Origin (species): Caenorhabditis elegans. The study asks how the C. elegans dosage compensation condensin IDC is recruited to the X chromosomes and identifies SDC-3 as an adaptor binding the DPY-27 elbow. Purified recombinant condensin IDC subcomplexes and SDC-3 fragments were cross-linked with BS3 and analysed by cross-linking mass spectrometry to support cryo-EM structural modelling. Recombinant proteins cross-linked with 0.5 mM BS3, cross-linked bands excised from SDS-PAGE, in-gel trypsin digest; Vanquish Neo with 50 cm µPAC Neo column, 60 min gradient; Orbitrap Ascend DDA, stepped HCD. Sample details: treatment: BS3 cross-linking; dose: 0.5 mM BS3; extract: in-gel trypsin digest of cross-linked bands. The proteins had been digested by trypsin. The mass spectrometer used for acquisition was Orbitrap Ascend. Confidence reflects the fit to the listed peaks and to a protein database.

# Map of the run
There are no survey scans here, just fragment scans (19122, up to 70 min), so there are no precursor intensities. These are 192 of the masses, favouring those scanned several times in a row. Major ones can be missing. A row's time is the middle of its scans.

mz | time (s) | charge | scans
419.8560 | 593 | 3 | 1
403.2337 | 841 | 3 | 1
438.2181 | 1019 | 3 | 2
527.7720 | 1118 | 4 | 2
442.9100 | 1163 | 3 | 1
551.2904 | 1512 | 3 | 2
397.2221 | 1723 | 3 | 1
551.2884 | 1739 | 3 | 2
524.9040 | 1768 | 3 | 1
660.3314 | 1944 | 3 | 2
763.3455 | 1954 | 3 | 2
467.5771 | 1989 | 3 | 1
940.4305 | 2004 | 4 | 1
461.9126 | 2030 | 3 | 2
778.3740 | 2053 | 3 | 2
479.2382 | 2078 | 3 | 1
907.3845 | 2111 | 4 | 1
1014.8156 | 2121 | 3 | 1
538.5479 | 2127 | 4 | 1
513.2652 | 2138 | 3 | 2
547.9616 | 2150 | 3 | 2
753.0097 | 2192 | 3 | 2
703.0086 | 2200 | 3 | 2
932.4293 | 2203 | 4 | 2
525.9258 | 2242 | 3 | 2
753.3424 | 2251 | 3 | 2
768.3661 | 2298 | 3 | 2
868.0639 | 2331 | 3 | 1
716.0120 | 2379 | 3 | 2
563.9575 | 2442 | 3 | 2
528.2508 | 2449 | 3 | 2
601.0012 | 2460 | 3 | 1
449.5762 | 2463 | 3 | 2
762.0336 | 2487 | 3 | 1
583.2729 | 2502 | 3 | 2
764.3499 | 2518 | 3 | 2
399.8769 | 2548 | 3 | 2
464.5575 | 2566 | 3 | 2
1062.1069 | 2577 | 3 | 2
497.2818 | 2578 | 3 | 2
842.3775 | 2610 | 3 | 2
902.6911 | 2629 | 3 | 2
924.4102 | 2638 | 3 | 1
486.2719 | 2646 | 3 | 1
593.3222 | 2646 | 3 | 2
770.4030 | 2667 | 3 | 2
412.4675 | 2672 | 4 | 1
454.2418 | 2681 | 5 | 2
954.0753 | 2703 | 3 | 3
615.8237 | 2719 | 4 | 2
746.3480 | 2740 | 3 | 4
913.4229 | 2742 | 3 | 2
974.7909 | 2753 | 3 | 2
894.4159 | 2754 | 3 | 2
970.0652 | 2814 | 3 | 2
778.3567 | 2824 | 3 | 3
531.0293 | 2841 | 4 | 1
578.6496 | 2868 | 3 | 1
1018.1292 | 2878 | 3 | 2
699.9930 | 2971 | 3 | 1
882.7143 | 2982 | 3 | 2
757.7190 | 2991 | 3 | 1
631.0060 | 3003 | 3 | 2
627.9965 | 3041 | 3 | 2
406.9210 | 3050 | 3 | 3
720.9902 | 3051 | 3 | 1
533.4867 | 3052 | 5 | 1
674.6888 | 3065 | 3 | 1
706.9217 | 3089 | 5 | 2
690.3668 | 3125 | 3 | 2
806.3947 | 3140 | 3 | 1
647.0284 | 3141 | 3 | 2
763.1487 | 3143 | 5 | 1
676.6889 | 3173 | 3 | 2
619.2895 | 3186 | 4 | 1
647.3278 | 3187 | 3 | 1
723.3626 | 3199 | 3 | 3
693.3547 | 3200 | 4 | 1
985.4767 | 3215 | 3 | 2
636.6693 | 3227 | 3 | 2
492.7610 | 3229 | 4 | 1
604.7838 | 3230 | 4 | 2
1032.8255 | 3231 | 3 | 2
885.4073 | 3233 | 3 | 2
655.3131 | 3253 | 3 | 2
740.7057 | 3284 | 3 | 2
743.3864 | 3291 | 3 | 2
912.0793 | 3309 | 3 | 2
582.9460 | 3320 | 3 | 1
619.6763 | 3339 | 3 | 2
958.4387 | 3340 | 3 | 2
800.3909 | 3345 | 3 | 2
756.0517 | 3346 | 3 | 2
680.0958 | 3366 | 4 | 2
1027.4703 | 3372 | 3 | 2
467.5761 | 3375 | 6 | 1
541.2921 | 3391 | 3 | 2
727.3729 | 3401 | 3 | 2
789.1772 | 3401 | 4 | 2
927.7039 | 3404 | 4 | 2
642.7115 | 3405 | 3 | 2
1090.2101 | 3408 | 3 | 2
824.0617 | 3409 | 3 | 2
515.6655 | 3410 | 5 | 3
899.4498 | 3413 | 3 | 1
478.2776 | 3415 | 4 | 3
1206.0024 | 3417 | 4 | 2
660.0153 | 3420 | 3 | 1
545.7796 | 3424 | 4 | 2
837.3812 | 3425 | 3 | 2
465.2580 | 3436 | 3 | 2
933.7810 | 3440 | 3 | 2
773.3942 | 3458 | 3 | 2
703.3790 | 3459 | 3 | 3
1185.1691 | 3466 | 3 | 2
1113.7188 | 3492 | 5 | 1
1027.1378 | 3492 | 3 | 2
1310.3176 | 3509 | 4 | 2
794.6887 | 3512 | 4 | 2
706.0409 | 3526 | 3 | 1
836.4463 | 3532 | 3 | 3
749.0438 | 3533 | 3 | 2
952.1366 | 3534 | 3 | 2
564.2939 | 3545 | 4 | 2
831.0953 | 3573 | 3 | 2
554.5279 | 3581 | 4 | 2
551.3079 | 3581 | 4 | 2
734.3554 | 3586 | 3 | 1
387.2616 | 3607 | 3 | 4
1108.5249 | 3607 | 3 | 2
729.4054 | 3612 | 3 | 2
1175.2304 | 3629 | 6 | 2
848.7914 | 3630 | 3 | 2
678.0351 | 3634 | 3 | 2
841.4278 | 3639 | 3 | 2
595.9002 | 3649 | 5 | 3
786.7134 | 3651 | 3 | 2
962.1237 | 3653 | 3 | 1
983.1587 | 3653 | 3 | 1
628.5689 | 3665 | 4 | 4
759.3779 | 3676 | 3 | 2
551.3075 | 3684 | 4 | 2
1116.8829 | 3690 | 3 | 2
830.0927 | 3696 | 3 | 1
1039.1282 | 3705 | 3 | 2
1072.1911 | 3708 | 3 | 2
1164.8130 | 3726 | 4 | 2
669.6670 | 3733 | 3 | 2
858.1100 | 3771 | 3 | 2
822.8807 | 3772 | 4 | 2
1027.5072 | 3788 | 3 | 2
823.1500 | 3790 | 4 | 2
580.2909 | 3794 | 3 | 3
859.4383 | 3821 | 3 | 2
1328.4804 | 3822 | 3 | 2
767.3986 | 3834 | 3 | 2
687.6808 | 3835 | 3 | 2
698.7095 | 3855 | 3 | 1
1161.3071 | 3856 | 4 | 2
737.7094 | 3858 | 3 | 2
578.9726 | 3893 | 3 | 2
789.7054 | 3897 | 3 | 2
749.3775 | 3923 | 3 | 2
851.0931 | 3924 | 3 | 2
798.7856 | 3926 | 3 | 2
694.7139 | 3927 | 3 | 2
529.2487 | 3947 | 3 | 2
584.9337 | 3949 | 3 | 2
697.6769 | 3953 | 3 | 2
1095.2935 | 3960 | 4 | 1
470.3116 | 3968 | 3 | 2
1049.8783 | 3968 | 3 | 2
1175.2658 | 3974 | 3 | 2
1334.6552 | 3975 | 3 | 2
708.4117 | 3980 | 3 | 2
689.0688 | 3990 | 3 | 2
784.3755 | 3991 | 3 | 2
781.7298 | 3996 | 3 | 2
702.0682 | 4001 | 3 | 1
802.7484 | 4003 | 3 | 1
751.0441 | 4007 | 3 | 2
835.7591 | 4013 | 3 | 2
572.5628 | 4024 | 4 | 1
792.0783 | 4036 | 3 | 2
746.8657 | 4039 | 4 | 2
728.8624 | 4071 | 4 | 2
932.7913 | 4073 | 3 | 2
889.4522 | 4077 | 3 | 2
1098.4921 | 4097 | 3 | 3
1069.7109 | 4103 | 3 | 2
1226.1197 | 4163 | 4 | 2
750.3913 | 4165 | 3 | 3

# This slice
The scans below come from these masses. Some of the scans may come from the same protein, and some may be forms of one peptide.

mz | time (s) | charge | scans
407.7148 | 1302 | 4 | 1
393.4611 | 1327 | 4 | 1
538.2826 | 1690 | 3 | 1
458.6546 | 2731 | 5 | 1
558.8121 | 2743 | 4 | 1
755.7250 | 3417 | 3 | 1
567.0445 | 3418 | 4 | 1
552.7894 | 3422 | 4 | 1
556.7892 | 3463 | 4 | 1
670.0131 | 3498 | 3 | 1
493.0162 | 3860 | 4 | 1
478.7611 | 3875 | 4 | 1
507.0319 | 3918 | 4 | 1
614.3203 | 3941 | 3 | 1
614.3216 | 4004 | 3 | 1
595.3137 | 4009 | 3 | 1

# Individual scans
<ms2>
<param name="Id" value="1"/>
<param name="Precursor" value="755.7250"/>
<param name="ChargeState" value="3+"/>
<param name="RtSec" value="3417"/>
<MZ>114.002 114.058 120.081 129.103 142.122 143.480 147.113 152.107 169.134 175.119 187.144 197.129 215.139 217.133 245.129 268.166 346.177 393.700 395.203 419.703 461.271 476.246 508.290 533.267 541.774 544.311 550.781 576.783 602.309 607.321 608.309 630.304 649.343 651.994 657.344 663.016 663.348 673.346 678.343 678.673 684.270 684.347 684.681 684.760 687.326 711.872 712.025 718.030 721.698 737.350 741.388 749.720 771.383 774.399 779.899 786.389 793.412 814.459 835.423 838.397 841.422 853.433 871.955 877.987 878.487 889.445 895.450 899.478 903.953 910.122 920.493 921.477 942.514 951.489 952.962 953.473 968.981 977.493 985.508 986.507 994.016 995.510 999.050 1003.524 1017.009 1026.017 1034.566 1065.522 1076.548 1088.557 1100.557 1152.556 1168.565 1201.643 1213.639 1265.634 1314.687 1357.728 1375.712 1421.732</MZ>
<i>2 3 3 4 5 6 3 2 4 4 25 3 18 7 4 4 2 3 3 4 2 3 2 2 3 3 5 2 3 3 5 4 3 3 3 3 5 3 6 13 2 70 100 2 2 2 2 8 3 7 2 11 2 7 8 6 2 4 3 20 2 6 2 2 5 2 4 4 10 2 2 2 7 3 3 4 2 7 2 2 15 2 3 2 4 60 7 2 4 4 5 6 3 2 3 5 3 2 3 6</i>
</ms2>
Peptide: ITPFTFHGVISNITEM(+15.99)K(+57.02)EK
Match confidence: 80%
Also possible: ITPFTFHGVISNITEM(+15.99)KE(+57.02)K (10%)
The peaks do not settle the modification site.
Protein: Zinc finger protein sdc-3 (sdc-3, P34706)
Marked peaks (top candidate): 147.113 -> y1, 461.271 -> y3, 608.309 -> y4, 737.350 -> y5, 838.397 -> y6, 419.703 -> y6 2+, 951.489 -> y7, 476.246 -> y7 2+, 1065.522 -> y8, 533.267 -> y8 2+, 1152.556 -> y9, 576.783 -> y9 2+, 1265.634 -> y10, 1421.732 -> y12, 779.899 -> y13 2+, 853.433 -> y14 2+, 903.953 -> y15 2+, 977.493 -> y16 2+, 651.994 -> y16 3+, 1026.017 -> y17 2+, 684.347 -> y17 3+, 1076.548 -> y18 2+, 718.030 -> y18 3+, 215.139 -> b2, 1314.687 -> b12, 995.510 -> b17 2+, 129.103 -> y1-H2O, 544.311 -> y4-CH4SO, 774.399 -> y6-CH4SO, 1088.557 -> y9-CH4SO, 1201.643 -> y10-CH4SO, 1357.728 -> y12-CH4SO, 771.383 -> y13-NH3 2+, 871.955 -> y15-CH4SO 2+, 895.450 -> y15-NH3 2+, 968.981 -> y16-NH3 2+, 994.016 -> y17-CH4SO 2+, 1017.009 -> y17-H2O 2+, 197.129 -> b2-H2O, 986.507 -> b17-H2O 2+, 187.144 -> a2, 749.720 -> precursor-H2O 3+, 346.177 -> int. TPF, 630.304 -> int. PFTFH, 687.326 -> int. PFTFHG, 120.081 -> imm(F), 684.681 -> y17 3+ isotope

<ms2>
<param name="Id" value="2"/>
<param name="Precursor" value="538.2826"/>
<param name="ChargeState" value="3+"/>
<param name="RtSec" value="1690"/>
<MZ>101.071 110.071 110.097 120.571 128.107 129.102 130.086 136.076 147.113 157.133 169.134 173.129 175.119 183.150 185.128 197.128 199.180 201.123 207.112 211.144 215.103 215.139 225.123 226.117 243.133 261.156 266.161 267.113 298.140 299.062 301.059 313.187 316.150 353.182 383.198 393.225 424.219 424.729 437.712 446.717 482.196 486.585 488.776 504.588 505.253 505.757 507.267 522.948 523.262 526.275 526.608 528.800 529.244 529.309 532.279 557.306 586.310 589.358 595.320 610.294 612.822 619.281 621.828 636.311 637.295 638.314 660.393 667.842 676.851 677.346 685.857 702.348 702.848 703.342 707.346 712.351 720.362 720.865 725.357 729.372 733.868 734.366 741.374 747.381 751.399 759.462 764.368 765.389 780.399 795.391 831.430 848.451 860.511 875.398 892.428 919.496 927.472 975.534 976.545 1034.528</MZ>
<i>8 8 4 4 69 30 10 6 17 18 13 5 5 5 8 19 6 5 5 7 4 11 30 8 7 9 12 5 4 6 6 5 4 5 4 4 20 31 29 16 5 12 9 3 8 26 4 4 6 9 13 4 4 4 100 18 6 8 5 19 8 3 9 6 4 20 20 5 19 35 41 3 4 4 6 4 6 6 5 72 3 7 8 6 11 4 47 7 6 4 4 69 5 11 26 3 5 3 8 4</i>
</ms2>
Peptide: (+42.01)-LSQEHKPLVDYNK
Match confidence: 85%
Also possible: none of these (15%)
Protein: Zinc finger protein sdc-3 (sdc-3, P34706)
Marked peaks: 147.113 -> y1, 261.156 -> y2, 424.219 -> y3, 638.314 -> y5, 751.399 -> y6, 848.451 -> y7, 424.729 -> y7 2+, 976.545 -> y8, 488.776 -> y8 2+, 557.306 -> y9 2+, 621.828 -> y10 2+, 685.857 -> y11 2+, 729.372 -> y12 2+, 486.585 -> y12 3+, 243.133 -> b2, 637.295 -> b5, 765.389 -> b6, 383.198 -> b6 2+, 975.534 -> b8, 595.320 -> b10 2+, 676.851 -> b11 2+, 733.868 -> b12 2+, 129.102 -> y1-H2O, 130.086 -> y1-NH3, 734.366 -> y6-NH3, 831.430 -> y7-NH3, 612.822 -> y10-H2O 2+, 677.346 -> y11-NH3 2+, 720.362 -> y12-H2O 2+, 720.865 -> y12-NH3 2+, 225.123 -> b2-H2O, 353.182 -> b3-H2O, 619.281 -> b5-H2O, 747.381 -> b6-H2O, 528.800 -> b9-H2O 2+, 586.310 -> b10-H2O 2+, 667.842 -> b11-H2O 2+, 725.357 -> b12-NH3 2+, 128.107 -> a1, 215.139 -> a2, 532.279 -> precursor-H2O 3+, 183.150 -> int. PL-CO, 211.144 -> int. PL, 215.103 -> int. VD, 266.161 -> int. HK, 482.196 -> int. SQEH, 523.262 -> int. QEHK, 702.348 -> int. PLVDYN, 101.071 -> imm(Q), 110.071 -> imm(H), 136.076 -> imm(Y)

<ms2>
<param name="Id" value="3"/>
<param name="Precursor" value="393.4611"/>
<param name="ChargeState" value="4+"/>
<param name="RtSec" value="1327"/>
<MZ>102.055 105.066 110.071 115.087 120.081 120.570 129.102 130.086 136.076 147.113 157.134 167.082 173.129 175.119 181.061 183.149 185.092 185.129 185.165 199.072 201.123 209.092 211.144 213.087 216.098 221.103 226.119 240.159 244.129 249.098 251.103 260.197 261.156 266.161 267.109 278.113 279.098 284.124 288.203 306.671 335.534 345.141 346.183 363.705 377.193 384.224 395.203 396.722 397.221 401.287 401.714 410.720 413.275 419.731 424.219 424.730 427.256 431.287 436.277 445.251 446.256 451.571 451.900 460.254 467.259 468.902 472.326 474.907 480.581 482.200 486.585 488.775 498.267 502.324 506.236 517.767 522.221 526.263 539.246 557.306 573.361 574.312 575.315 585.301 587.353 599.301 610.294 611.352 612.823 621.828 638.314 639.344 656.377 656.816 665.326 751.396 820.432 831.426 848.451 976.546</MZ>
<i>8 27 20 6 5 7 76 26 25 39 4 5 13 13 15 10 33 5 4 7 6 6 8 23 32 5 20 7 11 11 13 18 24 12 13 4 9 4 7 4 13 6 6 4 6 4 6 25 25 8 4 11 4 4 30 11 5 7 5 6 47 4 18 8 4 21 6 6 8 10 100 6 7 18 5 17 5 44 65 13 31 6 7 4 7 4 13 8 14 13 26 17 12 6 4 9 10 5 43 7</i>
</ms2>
Compared with scan 2, the neutral mass is about 42.01 Da lighter. The peaks in common include that scan's y6, y7, y7 2+, y8, y8 2+, y9 2+, y10 2+ and y12 3+. Moved by the same mass, divided by the ion's charge: scan 2's b2 to 201.123, b10 2+ to 574.312.
Peptide: LSQEHKPLVDYNK
Match confidence: 99%
Protein: Zinc finger protein sdc-3 (sdc-3, P34706)
Marked peaks: 147.113 -> y1, 261.156 -> y2, 424.219 -> y3, 539.246 -> y4, 638.314 -> y5, 751.396 -> y6, 848.451 -> y7, 424.730 -> y7 2+, 976.546 -> y8, 488.775 -> y8 2+, 557.306 -> y9 2+, 621.828 -> y10 2+, 486.585 -> y12 3+, 201.123 -> b2, 820.432 -> b7, 410.720 -> b7 2+, 467.259 -> b8 2+, 574.312 -> b10 2+, 129.102 -> y1-H2O, 130.086 -> y1-NH3, 244.129 -> y2-NH3, 522.221 -> y4-NH3, 831.426 -> y7-NH3, 612.823 -> y10-H2O 2+, 401.714 -> b7-H2O 2+, 173.129 -> a2, 345.141 -> int. SQE, 377.193 -> int. EHK-H2O, 395.203 -> int. EHK, 482.200 -> int. SQEH, 102.055 -> imm(E), 110.071 -> imm(H), 136.076 -> imm(Y)

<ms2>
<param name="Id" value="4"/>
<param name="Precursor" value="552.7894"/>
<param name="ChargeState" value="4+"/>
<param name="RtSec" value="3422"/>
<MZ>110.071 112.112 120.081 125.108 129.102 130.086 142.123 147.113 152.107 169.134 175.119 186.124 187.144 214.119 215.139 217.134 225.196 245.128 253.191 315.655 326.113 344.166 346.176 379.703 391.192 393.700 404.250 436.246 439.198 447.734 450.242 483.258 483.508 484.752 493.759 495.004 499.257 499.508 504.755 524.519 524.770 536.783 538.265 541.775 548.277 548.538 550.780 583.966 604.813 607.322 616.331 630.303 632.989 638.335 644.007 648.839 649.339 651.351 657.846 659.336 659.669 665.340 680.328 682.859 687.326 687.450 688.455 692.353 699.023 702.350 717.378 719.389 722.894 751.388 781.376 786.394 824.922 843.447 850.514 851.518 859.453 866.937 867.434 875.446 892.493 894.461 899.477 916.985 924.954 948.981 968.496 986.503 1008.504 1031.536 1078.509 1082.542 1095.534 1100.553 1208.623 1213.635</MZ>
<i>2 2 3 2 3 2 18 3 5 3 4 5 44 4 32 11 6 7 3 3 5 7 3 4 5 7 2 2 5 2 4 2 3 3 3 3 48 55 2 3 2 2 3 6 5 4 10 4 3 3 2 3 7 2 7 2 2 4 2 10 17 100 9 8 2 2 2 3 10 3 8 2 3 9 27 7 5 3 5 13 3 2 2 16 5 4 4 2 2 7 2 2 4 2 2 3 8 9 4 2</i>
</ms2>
Peptide: ITPFTFHGVISNITEM(+15.99)KEK
Match confidence: 99%
Protein: Zinc finger protein sdc-3 (sdc-3, P34706)
Marked peaks: 147.113 -> y1, 404.250 -> y3, 680.328 -> y5, 781.376 -> y6, 391.192 -> y6 2+, 894.461 -> y7, 447.734 -> y7 2+, 1008.504 -> y8, 504.755 -> y8 2+, 1095.534 -> y9, 548.277 -> y9 2+, 1208.623 -> y10, 604.813 -> y10 2+, 682.859 -> y12 2+, 751.388 -> y13 2+, 824.922 -> y14 2+, 875.446 -> y15 2+, 583.966 -> y15 3+, 948.981 -> y16 2+, 632.989 -> y16 3+, 665.340 -> y17 3+, 499.257 -> y17 4+, 699.023 -> y18 3+, 524.519 -> y18 4+, 215.139 -> b2, 657.846 -> b12 2+, 129.102 -> y1-H2O, 130.086 -> y1-NH3, 616.331 -> y5-CH4SO, 717.378 -> y6-CH4SO, 1031.536 -> y9-CH4SO, 1078.509 -> y9-NH3, 719.389 -> y13-CH4SO 2+, 843.447 -> y15-CH4SO 2+, 866.937 -> y15-NH3 2+, 916.985 -> y16-CH4SO 2+, 648.839 -> b12-H2O 2+, 649.339 -> b12-NH3 2+, 187.144 -> a2, 548.538 -> precursor-NH3 4+, 217.134 -> int. PF-CO, 245.128 -> int. PF, 346.176 -> int. TPF, 630.303 -> int. PFTFH, 687.326 -> int. PFTFHG, 110.071 -> imm(H), 120.081 -> imm(F), 499.508 -> y17 4+ isotope, 524.770 -> y18 4+ isotope, 867.434 -> y15-NH3 2+ isotope

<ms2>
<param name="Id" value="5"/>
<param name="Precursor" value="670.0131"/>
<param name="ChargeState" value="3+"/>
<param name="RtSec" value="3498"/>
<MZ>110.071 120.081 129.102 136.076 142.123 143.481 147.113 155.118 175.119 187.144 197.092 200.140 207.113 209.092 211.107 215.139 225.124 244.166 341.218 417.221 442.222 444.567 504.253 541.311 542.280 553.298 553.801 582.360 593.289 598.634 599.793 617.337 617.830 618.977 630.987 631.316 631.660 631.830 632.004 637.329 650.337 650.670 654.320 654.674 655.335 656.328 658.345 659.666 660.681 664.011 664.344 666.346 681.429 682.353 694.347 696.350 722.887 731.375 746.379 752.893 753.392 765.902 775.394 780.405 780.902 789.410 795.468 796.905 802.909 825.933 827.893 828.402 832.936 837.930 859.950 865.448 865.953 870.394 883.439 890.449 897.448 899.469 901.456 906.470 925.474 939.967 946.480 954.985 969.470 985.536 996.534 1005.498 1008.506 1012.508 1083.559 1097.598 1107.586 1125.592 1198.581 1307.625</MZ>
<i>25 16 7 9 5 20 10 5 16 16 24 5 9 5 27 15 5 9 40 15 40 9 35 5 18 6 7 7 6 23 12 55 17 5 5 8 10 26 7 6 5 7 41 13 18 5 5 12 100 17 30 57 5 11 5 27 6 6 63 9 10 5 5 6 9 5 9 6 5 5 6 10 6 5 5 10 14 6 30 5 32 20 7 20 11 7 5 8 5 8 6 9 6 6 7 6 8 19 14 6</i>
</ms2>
Peptide: ITPFTFHGVISNITE(+57.02)M(+15.99)K
Match confidence: 25%
Also possible: none of these (75%)
Protein: Zinc finger protein sdc-3 (sdc-3, P34706), if the peptide is right
Marked peaks: 147.113 -> y1, 694.347 -> y5, 1008.506 -> y8, 1107.586 -> y9, 775.394 -> y13 2+, 897.448 -> y15 2+, 598.634 -> y15 3+, 215.139 -> b2, 901.456 -> b8, 129.102 -> y1-H2O, 865.448 -> y15-CH4SO 2+, 883.439 -> b8-H2O, 442.222 -> b8-H2O 2+, 187.144 -> a2, 664.011 -> precursor-H2O 3+, 664.344 -> precursor-NH3 3+, 110.071 -> imm(H), 120.081 -> imm(F), 865.953 -> y15-CH4SO 2+ isotope

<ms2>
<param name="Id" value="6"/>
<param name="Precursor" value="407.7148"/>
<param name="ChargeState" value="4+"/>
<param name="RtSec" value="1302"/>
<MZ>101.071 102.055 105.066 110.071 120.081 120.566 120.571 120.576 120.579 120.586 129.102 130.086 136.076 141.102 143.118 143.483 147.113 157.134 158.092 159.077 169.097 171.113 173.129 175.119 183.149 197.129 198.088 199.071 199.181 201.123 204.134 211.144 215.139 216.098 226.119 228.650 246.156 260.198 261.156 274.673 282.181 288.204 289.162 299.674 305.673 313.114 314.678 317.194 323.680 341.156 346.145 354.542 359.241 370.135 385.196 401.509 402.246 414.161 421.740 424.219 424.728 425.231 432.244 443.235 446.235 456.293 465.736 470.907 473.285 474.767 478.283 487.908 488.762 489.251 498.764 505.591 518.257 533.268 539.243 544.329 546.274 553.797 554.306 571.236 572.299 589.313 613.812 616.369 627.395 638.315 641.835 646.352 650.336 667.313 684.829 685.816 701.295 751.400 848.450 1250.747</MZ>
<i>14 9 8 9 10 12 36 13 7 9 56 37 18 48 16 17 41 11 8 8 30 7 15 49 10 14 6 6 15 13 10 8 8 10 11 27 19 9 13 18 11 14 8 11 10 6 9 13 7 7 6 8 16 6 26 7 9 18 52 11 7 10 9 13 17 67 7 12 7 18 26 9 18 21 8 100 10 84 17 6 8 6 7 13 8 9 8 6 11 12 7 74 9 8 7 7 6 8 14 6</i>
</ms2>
Peptide: LSQEH(+57.02)KPLVDYNK
Match confidence: 30%
Also possible: LSQEHK(+57.02)PLVDYNK (30%); LSQE(+57.02)HKPLVDYNK (10%); (+57.02)-LSQEHKPLVDYNK (5%); none of these (25%)
The peaks do not settle the modification site.
Protein: Zinc finger protein sdc-3 (sdc-3, P34706), if the peptide is right
Marked peaks (top candidate): 147.113 -> y1, 261.156 -> y2, 424.219 -> y3, 539.243 -> y4, 638.315 -> y5, 751.400 -> y6, 848.450 -> y7, 424.728 -> y7 2+, 650.336 -> y10 2+, 505.591 -> y12 3+, 201.123 -> b2, 129.102 -> y1-H2O, 130.086 -> y1-NH3, 173.129 -> a2, 101.071 -> imm(Q), 102.055 -> imm(E), 110.071 -> imm(H), 136.076 -> imm(Y)

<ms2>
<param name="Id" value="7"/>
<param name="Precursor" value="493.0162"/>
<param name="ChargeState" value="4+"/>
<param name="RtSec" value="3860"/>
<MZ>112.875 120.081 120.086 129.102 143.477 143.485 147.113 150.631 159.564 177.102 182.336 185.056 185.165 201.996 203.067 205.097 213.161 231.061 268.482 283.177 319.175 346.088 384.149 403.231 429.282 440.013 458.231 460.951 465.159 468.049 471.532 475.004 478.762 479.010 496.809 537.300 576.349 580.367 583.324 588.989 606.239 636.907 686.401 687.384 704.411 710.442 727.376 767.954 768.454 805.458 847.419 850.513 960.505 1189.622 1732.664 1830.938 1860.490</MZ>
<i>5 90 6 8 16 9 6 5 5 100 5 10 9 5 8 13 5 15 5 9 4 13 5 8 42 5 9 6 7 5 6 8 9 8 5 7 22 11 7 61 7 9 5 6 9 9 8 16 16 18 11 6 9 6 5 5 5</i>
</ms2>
Peptide: GFDDDFIKLLTQFPK(+57.02)K
Match confidence: 75%
Also possible: none of these (25%)
Protein: Zinc finger protein sdc-3 (sdc-3, P34706), if the peptide is right
Marked peaks: 147.113 -> y1, 429.282 -> y3, 576.349 -> y4, 704.411 -> y5, 805.458 -> y6, 403.231 -> y6 2+, 580.367 -> y9 2+, 636.907 -> y10 2+, 710.442 -> y11 2+, 767.954 -> y12 2+, 588.989 -> y14 3+, 478.762 -> y15 4+, 205.097 -> b2, 129.102 -> y1-H2O, 687.384 -> y5-NH3, 177.102 -> a2, 203.067 -> int. DD-CO, 231.061 -> int. DD, 283.177 -> int. PK(+57.02), 346.088 -> int. DDD, 120.081 -> imm(F), 479.010 -> y15 4+ isotope, 768.454 -> y12 2+ isotope

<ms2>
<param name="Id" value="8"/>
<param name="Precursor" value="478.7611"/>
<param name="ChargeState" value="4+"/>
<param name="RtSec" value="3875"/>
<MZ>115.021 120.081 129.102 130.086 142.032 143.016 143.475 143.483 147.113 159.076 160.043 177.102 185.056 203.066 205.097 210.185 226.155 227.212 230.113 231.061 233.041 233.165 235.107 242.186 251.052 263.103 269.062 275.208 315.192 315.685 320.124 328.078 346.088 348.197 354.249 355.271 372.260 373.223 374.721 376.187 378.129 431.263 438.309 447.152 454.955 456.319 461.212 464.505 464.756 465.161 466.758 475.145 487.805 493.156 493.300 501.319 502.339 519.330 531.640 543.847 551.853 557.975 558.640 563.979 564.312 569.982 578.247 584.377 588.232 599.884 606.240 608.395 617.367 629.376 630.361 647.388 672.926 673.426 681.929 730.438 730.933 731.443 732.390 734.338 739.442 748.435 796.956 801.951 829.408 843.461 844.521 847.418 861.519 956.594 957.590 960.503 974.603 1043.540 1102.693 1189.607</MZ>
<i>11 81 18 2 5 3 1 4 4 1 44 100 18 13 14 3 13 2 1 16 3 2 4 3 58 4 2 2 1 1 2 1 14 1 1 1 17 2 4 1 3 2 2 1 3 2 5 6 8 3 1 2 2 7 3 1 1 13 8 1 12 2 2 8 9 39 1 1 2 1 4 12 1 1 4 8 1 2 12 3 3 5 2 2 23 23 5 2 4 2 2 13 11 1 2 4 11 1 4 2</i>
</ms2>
Peptide: GFDDDFIKLLTQFPKK
Match confidence: 99%
Protein: Zinc finger protein sdc-3 (sdc-3, P34706)
Marked peaks: 147.113 -> y1, 275.208 -> y2, 372.260 -> y3, 519.330 -> y4, 647.388 -> y5, 748.435 -> y6, 374.721 -> y6 2+, 861.519 -> y7, 431.263 -> y7 2+, 974.603 -> y8, 487.805 -> y8 2+, 1102.693 -> y9, 551.853 -> y9 2+, 608.395 -> y10 2+, 681.929 -> y11 2+, 454.955 -> y11 3+, 739.442 -> y12 2+, 493.300 -> y12 3+, 796.956 -> y13 2+, 531.640 -> y13 3+, 569.982 -> y14 3+, 464.505 -> y15 4+, 205.097 -> b2, 320.124 -> b3, 129.102 -> y1-H2O, 130.086 -> y1-NH3, 354.249 -> y3-H2O, 501.319 -> y4-H2O, 630.361 -> y5-NH3, 315.685 -> y5-NH3 2+, 956.594 -> y8-H2O, 599.884 -> y10-NH3 2+, 672.926 -> y11-H2O 2+, 730.933 -> y12-NH3 2+, 177.102 -> a2, 203.066 -> int. DD-CO, 226.155 -> int. PK, 230.113 -> int. TQ, 231.061 -> int. DD, 235.107 -> int. FD-CO, 242.186 -> int. IK, 263.103 -> int. FD, 346.088 -> int. DDD, 355.271 -> int. IKL, 373.223 -> int. FPK, 376.187 -> int. DFI, 378.129 -> int. FDD, 456.319 -> int. KLLT, 493.156 -> int. FDDD, 502.339 -> int. FIKL, 120.081 -> imm(F), 464.756 -> y15 4+ isotope, 673.426 -> y11-H2O 2+ isotope

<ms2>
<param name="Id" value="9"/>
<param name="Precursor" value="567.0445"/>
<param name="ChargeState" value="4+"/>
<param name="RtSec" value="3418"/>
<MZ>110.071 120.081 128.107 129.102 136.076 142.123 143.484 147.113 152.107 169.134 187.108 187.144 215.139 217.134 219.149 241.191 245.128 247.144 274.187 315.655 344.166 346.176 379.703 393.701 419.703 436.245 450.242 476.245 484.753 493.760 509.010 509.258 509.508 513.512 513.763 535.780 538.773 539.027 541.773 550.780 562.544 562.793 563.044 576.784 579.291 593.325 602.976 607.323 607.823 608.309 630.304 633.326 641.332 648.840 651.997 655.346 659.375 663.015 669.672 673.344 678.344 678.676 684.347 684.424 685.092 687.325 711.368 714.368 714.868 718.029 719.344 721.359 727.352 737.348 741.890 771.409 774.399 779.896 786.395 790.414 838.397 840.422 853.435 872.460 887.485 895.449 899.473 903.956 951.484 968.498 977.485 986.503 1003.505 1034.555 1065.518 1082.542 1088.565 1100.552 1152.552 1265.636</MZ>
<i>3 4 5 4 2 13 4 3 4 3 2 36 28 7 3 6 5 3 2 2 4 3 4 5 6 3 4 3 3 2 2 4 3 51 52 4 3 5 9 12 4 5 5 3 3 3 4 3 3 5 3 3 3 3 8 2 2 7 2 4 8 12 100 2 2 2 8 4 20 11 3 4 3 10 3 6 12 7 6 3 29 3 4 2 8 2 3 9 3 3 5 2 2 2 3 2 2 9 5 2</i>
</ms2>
Relative to scan 4, the neutral mass is about 57.02 Da heavier. Recurring here: scan 4's b2 and y1. Shifted by that mass, divided by the ion's charge: scan 4's y5 to 737.348, y6 to 838.397, y6 2+ to 419.703, y7 to 951.484, y7 2+ to 476.245.
Peptide: ITPFTFHGVISNITEM(+15.99)K(+57.02)EK
Match confidence: 50%
Also possible: ITPFTFHGVISNITEM(+15.99)KE(+57.02)K (20%); none of these (30%)
The peaks do not settle the modification site.
Protein: Zinc finger protein sdc-3 (sdc-3, P34706), if the peptide is right
Marked peaks (top candidate): 147.113 -> y1, 608.309 -> y4, 737.348 -> y5, 838.397 -> y6, 419.703 -> y6 2+, 951.484 -> y7, 476.245 -> y7 2+, 1065.518 -> y8, 1152.552 -> y9, 576.784 -> y9 2+, 1265.636 -> y10, 633.326 -> y10 2+, 711.368 -> y12 2+, 779.896 -> y13 2+, 853.435 -> y14 2+, 903.956 -> y15 2+, 602.976 -> y15 3+, 977.485 -> y16 2+, 651.997 -> y16 3+, 684.347 -> y17 3+, 513.512 -> y17 4+, 718.029 -> y18 3+, 538.773 -> y18 4+, 215.139 -> b2, 129.102 -> y1-H2O, 719.344 -> y5-H2O, 774.399 -> y6-CH4SO, 887.485 -> y7-CH4SO, 1088.565 -> y9-CH4SO, 895.449 -> y15-NH3 2+, 968.498 -> y16-H2O 2+, 648.840 -> b12-H2O 2+, 986.503 -> b17-H2O 2+, 187.144 -> a2, 562.544 -> precursor-H2O 4+, 562.793 -> precursor-NH3 4+, 217.134 -> int. PF-CO, 245.128 -> int. PF, 346.176 -> int. TPF, 630.304 -> int. PFTFH, 687.325 -> int. PFTFHG, 110.071 -> imm(H), 120.081 -> imm(F), 513.763 -> y17 4+ isotope, 539.027 -> y18 4+ isotope, 563.044 -> precursor-NH3 4+ isotope

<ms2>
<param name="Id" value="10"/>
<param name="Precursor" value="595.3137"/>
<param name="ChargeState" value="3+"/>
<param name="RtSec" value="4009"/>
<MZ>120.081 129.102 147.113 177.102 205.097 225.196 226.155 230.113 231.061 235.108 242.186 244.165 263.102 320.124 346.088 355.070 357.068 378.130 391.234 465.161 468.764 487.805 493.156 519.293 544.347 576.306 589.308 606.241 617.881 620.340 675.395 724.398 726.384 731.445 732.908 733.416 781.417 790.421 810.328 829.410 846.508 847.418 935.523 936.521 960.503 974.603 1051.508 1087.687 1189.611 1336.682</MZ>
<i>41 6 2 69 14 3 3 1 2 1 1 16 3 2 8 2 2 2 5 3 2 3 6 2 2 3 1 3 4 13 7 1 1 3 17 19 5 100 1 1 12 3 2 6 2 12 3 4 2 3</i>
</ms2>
Compared with scan 8, this peptide measures about 128.10 Da lighter. Recurring here: scan 8's b2, b3 and y1. Shifted by that mass: scan 8's y3 to 244.165 (y2 here), y4 to 391.234 (y3 here), y5 to 519.293 (y4 here), y6 to 620.340 (y5 here), y8 to 846.508 (y7 here).
Peptide: GFDDDFIKLLTQFPK
Match confidence: 99%
Protein: Zinc finger protein sdc-3 (sdc-3, P34706)
Marked peaks: 147.113 -> y1, 244.165 -> y2, 391.234 -> y3, 519.293 -> y4, 620.340 -> y5, 846.508 -> y7, 974.603 -> y8, 487.805 -> y8 2+, 1087.687 -> y9, 544.347 -> y9 2+, 617.881 -> y10 2+, 675.395 -> y11 2+, 732.908 -> y12 2+, 790.421 -> y13 2+, 576.306 -> y14 3+, 205.097 -> b2, 320.124 -> b3, 810.328 -> b7, 1051.508 -> b9, 129.102 -> y1-H2O, 226.155 -> y2-H2O, 724.398 -> y12-NH3 2+, 781.417 -> y13-H2O 2+, 177.102 -> a2, 589.308 -> precursor-H2O 3+, 230.113 -> int. TQ, 231.061 -> int. DD, 235.108 -> int. FD-CO, 242.186 -> int. IK, 263.102 -> int. FD, 346.088 -> int. DDD, 378.130 -> int. FDD, 493.156 -> int. FDDD, 120.081 -> imm(F), 733.416 -> y12 2+ isotope

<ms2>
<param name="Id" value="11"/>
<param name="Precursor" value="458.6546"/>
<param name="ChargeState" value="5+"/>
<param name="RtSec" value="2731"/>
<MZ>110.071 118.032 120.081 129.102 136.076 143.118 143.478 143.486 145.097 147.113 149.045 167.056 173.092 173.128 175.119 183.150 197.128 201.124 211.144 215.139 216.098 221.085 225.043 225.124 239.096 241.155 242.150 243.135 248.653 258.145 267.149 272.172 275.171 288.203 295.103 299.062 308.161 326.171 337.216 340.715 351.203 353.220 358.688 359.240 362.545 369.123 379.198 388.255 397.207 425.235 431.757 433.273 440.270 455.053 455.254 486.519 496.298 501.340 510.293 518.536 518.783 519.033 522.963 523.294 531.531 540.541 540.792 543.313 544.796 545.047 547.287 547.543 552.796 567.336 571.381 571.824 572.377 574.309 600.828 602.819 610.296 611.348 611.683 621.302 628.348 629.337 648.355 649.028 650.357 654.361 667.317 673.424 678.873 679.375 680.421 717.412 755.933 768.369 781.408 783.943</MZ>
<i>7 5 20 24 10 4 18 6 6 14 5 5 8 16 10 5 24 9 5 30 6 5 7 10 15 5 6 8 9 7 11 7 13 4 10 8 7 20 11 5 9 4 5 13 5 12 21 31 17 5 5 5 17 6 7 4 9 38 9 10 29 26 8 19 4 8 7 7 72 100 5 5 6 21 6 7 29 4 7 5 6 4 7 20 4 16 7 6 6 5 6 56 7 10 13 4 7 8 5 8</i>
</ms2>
Relative to scan 3, the neutral mass is about 718.42 Da heavier. Shared peaks include that scan's b2 and b10 2+. Shifted by that mass, divided by the ion's charge: scan 3's y7 2+ to 783.943 (y13 2+ here).
Peptide: LSQEHKPLVDYNK(+57.02)LAHALR
Match confidence: 70%
Also possible: none of these (30%)
Protein: Zinc finger protein sdc-3 (sdc-3, P34706), if the peptide is right
Marked peaks: 175.119 -> y1, 288.203 -> y2, 359.240 -> y3, 496.298 -> y4, 248.653 -> y4 2+, 567.336 -> y5, 680.421 -> y6, 340.715 -> y6 2+, 433.273 -> y7 2+, 571.824 -> y9 2+, 629.337 -> y10 2+, 678.873 -> y11 2+, 783.943 -> y13 2+, 522.963 -> y13 3+, 611.348 -> y15 3+, 654.361 -> y16 3+, 201.124 -> b2, 574.309 -> b10 2+, 173.128 -> a2, 455.053 -> precursor-H2O 5+, 455.254 -> precursor-NH3 5+, 110.071 -> imm(H), 136.076 -> imm(Y), 611.683 -> y15 3+ isotope, 679.375 -> y11 2+ isotope

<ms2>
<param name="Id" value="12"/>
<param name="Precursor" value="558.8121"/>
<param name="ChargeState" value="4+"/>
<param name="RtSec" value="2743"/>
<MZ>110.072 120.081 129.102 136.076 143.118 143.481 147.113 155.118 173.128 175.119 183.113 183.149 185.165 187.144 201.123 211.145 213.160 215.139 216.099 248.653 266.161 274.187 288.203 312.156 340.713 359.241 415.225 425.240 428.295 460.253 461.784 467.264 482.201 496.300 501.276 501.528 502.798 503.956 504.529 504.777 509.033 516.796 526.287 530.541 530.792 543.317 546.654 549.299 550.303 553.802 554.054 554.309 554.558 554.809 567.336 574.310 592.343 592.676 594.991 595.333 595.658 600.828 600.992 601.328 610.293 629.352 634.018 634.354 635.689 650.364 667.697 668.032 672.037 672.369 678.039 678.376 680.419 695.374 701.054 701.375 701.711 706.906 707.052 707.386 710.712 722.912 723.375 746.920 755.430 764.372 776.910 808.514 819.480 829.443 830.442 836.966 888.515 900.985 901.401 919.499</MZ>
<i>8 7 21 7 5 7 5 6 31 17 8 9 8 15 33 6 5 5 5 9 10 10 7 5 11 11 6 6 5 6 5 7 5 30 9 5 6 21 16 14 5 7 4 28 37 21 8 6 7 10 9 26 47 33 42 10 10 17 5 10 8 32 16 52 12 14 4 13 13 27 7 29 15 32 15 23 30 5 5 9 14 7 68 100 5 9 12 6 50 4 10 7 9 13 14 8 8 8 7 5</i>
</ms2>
Compared with scan 3, this peptide measures about 661.40 Da heavier. The peaks in common include scan 3's b2, b8 2+ and b10 2+. Shifted by that mass, divided by the ion's charge: that scan's y1 to 808.514 (y7 here), y7 2+ to 755.430 (y13 2+ here), y8 2+ to 819.480 (y14 2+ here), y12 3+ to 707.052 (y18 3+ here).
Peptide: LSQEHKPLVDYNKLAHALR
Match confidence: 99%
Protein: Zinc finger protein sdc-3 (sdc-3, P34706)
Marked peaks: 175.119 -> y1, 288.203 -> y2, 359.241 -> y3, 496.300 -> y4, 248.653 -> y4 2+, 567.336 -> y5, 680.419 -> y6, 340.713 -> y6 2+, 808.514 -> y7, 461.784 -> y8 2+, 543.317 -> y9 2+, 600.828 -> y10 2+, 650.364 -> y11 2+, 706.906 -> y12 2+, 755.430 -> y13 2+, 503.956 -> y13 3+, 819.480 -> y14 2+, 546.654 -> y14 3+, 592.343 -> y15 3+, 678.039 -> y17 3+, 707.052 -> y18 3+, 530.541 -> y18 4+, 201.123 -> b2, 723.375 -> b6, 467.264 -> b8 2+, 516.796 -> b9 2+, 574.310 -> b10 2+, 776.910 -> b13 2+, 746.920 -> y13-NH3 2+, 183.113 -> b2-H2O, 312.156 -> b3-NH3, 173.128 -> a2, 554.309 -> precursor-H2O 4+, 554.558 -> precursor-NH3 4+, 183.149 -> int. PL-CO, 185.165 -> int. LV-CO, 211.145 -> int. PL, 213.160 -> int. LV, 216.099 -> int. SQ, 266.161 -> int. HK, 425.240 -> int. PLVD, 482.201 -> int. SQEH, 110.072 -> imm(H), 136.076 -> imm(Y), 530.792 -> y18 4+ isotope, 554.809 -> precursor-NH3 4+ isotope, 592.676 -> y15 3+ isotope, 678.376 -> y17 3+ isotope, 707.386 -> y18 3+ isotope

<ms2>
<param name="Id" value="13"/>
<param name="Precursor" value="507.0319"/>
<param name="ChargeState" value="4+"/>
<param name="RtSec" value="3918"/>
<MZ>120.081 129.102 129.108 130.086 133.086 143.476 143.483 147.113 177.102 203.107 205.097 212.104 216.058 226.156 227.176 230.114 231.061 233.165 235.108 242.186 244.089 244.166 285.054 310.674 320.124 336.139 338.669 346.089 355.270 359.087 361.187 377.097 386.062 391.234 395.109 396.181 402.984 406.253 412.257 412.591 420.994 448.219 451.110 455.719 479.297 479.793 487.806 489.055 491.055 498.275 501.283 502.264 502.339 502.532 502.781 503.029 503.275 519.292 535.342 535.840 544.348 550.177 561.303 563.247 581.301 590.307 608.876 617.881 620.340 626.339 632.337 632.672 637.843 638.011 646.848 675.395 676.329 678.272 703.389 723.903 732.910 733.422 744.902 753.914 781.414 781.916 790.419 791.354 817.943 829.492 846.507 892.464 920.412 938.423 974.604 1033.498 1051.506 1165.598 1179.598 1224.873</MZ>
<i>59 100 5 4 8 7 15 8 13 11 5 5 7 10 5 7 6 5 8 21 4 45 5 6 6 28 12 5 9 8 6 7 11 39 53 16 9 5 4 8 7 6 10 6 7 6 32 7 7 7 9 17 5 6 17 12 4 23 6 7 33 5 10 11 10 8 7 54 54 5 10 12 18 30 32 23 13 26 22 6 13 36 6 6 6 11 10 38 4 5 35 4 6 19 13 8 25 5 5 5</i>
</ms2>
Relative to scan 10, this peptide measures about 241.18 Da heavier. Recurring here: that scan's y7, y8, y8 2+, y9 2+, y10 2+, y11 2+, y12 2+ and y13 2+. Shifted by that mass: scan 10's b3 to 561.303 (b5 here), b7 to 1051.506 (b9 here).
Peptide: IKGFDDDFIKLLTQFPK
Match confidence: 99%
Protein: Zinc finger protein sdc-3 (sdc-3, P34706)
Marked peaks: 147.113 -> y1, 244.166 -> y2, 391.234 -> y3, 519.292 -> y4, 620.340 -> y5, 310.674 -> y5 2+, 733.422 -> y6, 846.507 -> y7, 974.604 -> y8, 487.806 -> y8 2+, 544.348 -> y9 2+, 617.881 -> y10 2+, 412.257 -> y10 3+, 675.395 -> y11 2+, 732.910 -> y12 2+, 790.419 -> y13 2+, 892.464 -> y15 2+, 638.011 -> y16 3+, 242.186 -> b2, 561.303 -> b5, 676.329 -> b6, 338.669 -> b6 2+, 791.354 -> b7, 396.181 -> b7 2+, 938.423 -> b8, 1051.506 -> b9, 1179.598 -> b10, 590.307 -> b10 2+, 646.848 -> b11 2+, 703.389 -> b12 2+, 753.914 -> b13 2+, 817.943 -> b14 2+, 129.102 -> y1-H2O, 130.086 -> y1-NH3, 226.156 -> y2-H2O, 501.283 -> y4-H2O, 502.264 -> y4-NH3, 479.297 -> y8-NH3 2+, 535.342 -> y9-H2O 2+, 608.876 -> y10-H2O 2+, 723.903 -> y12-H2O 2+, 781.414 -> y13-H2O 2+, 920.412 -> b8-H2O, 1033.498 -> b9-H2O, 581.301 -> b10-H2O 2+, 637.843 -> b11-H2O 2+, 744.902 -> b13-H2O 2+, 502.532 -> precursor-H2O 4+, 177.102 -> int. GF-CO, 205.097 -> int. GF, 212.104 -> int. TQ-H2O, 227.176 -> int. LL, 230.114 -> int. TQ, 231.061 -> int. DD, 320.124 -> int. GFD, 346.089 -> int. DDD, 355.270 -> int. IKL, 448.219 -> int. KGFD, 502.339 -> int. FIKL, 120.081 -> imm(F), 535.840 -> y9-H2O 2+ isotope, 781.916 -> y13-H2O 2+ isotope

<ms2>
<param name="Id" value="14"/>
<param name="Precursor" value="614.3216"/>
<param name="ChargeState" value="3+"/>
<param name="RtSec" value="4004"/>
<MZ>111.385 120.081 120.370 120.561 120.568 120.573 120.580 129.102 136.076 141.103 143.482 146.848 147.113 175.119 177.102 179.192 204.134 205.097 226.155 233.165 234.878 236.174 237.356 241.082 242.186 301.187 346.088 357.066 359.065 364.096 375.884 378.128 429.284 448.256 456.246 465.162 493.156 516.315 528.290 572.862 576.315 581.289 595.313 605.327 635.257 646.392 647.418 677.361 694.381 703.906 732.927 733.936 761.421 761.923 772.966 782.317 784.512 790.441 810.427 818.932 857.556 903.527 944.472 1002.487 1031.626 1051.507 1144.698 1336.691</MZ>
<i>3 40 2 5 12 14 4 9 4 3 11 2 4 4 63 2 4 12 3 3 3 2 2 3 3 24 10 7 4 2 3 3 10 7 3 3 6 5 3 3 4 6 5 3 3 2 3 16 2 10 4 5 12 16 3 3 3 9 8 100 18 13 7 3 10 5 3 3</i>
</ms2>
Peptide: unassigned

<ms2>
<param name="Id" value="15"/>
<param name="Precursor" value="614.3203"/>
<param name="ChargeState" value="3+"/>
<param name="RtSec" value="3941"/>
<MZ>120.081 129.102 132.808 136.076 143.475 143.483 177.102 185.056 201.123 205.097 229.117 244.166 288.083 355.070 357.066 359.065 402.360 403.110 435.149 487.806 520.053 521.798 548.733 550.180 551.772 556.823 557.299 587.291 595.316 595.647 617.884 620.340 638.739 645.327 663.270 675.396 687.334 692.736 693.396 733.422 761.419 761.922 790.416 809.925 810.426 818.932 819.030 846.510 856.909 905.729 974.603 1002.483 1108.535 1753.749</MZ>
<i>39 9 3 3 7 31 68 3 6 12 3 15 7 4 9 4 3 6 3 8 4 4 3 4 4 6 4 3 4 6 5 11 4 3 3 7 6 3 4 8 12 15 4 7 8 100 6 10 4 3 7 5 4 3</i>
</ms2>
Against scan 10, this peptide measures about 57.02 Da heavier. Recurring here: that scan's b2, y2, y5, y7, y8, y8 2+, y10 2+ and y11 2+. Moved by the same mass, divided by the ion's charge: scan 10's b9 to 1108.535, y12 2+ to 761.419, y13 2+ to 818.932, y14 3+ to 595.316.
Peptide: GFDD(+57.02)DFIKLLTQFPK
Match confidence: 50%
Also possible: GFDDD(+57.02)FIKLLTQFPK (20%); none of these (30%)
The peaks do not settle the modification site.
Protein: Zinc finger protein sdc-3 (sdc-3, P34706), if the peptide is right
Marked peaks (top candidate): 244.166 -> y2, 620.340 -> y5, 733.422 -> y6, 846.510 -> y7, 974.603 -> y8, 487.806 -> y8 2+, 617.884 -> y10 2+, 675.396 -> y11 2+, 761.419 -> y12 2+, 818.932 -> y13 2+, 595.316 -> y14 3+, 205.097 -> b2, 1108.535 -> b9, 129.102 -> y1-H2O, 809.925 -> y13-H2O 2+, 810.426 -> y13-NH3 2+, 177.102 -> a2, 288.083 -> int. DD(+57.02), 403.110 -> int. DD(+57.02)D, 435.149 -> int. FDD(+57.02), 550.180 -> int. FDD(+57.02)D, 120.081 -> imm(F), 595.647 -> y14 3+ isotope, 761.922 -> y12 2+ isotope

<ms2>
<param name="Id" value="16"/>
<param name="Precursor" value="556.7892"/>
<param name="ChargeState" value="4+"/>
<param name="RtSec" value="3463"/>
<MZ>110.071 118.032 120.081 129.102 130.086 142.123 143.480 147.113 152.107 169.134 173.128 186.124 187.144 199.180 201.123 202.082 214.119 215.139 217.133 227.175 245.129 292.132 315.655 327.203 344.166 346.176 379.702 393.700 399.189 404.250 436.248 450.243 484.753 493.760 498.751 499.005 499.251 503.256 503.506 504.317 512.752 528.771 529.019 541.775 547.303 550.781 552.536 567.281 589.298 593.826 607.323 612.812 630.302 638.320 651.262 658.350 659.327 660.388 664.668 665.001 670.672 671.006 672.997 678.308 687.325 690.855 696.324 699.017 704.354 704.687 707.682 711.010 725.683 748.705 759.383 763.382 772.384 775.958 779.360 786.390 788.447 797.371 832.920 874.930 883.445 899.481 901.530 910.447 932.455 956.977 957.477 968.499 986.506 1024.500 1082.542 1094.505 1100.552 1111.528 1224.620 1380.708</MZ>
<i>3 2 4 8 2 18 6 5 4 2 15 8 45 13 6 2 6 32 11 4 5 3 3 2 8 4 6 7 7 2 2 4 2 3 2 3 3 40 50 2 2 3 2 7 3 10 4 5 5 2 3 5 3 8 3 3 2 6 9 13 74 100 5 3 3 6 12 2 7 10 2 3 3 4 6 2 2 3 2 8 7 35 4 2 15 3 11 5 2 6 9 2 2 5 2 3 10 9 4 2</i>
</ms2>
Against scan 4, the neutral mass is about 16.00 Da heavier. Shared peaks include scan 4's b2, y1 and y3. Shifted by that mass, divided by the ion's charge: that scan's y5 to 696.324, y6 to 797.371, y6 2+ to 399.189, y7 to 910.447, y8 to 1024.500.
Peptide: ITPFTFHGVISNITEM(+31.99)KEK
Match confidence: 90%
Protein: Zinc finger protein sdc-3 (sdc-3, P34706)
Marked peaks: 147.113 -> y1, 404.250 -> y3, 567.281 -> y4, 696.324 -> y5, 797.371 -> y6, 399.189 -> y6 2+, 910.447 -> y7, 1024.500 -> y8, 512.752 -> y8 2+, 1111.528 -> y9, 1224.620 -> y10, 612.812 -> y10 2+, 1380.708 -> y12, 690.855 -> y12 2+, 759.383 -> y13 2+, 832.920 -> y14 2+, 883.445 -> y15 2+, 589.298 -> y15 3+, 956.977 -> y16 2+, 638.320 -> y16 3+, 670.672 -> y17 3+, 503.256 -> y17 4+, 704.354 -> y18 3+, 215.139 -> b2, 129.102 -> y1-H2O, 130.086 -> y1-NH3, 678.308 -> y5-H2O, 779.360 -> y6-H2O, 1094.505 -> y9-NH3, 874.930 -> y15-NH3 2+, 187.144 -> a2, 552.536 -> precursor-NH3 4+, 346.176 -> int. TPF, 630.302 -> int. PFTFH, 687.325 -> int. PFTFHG, 110.071 -> imm(H), 120.081 -> imm(F), 503.506 -> y17 4+ isotope, 671.006 -> y17 3+ isotope, 704.687 -> y18 3+ isotope, 957.477 -> y16 2+ isotope

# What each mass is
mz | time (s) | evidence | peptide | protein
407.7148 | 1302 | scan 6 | LSQEH(+57.02)KPLVDYNK (only a guess) | sdc-3, if the peptide is right
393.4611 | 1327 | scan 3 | LSQEHKPLVDYNK | sdc-3
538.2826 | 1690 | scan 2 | (+42.01)-LSQEHKPLVDYNK | sdc-3
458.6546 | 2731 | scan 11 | LSQEHKPLVDYNK(+57.02)LAHALR (uncertain) | sdc-3, if the peptide is right
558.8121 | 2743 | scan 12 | LSQEHKPLVDYNKLAHALR | sdc-3
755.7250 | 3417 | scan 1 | ITPFTFHGVISNITEM(+15.99)K(+57.02)EK (site uncertain) | sdc-3
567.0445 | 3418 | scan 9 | ITPFTFHGVISNITEM(+15.99)K(+57.02)EK (uncertain) | sdc-3, if the peptide is right
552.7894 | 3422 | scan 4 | ITPFTFHGVISNITEM(+15.99)KEK | sdc-3
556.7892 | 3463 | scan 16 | ITPFTFHGVISNITEM(+31.99)KEK | sdc-3
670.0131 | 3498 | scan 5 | ITPFTFHGVISNITE(+57.02)M(+15.99)K (only a guess) | sdc-3, if the peptide is right
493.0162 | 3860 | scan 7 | GFDDDFIKLLTQFPK(+57.02)K (uncertain) | sdc-3, if the peptide is right
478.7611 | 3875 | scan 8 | GFDDDFIKLLTQFPKK | sdc-3
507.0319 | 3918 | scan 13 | IKGFDDDFIKLLTQFPK | sdc-3
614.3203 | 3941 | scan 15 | GFDD(+57.02)DFIKLLTQFPK (uncertain) | sdc-3, if the peptide is right
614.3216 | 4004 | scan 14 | unknown | -
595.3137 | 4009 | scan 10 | GFDDDFIKLLTQFPK | sdc-3

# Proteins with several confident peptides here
- Scans 1, 2, 3, 4, 8, 10, 12, 13 and 16: 6 peptides of Zinc finger protein sdc-3 (sdc-3, P34706). These scans cover residues 1862-1898 and 1910-1928 of its 2150 residues. Scans 5, 6, 7, 9, 11 and 15 may belong here too.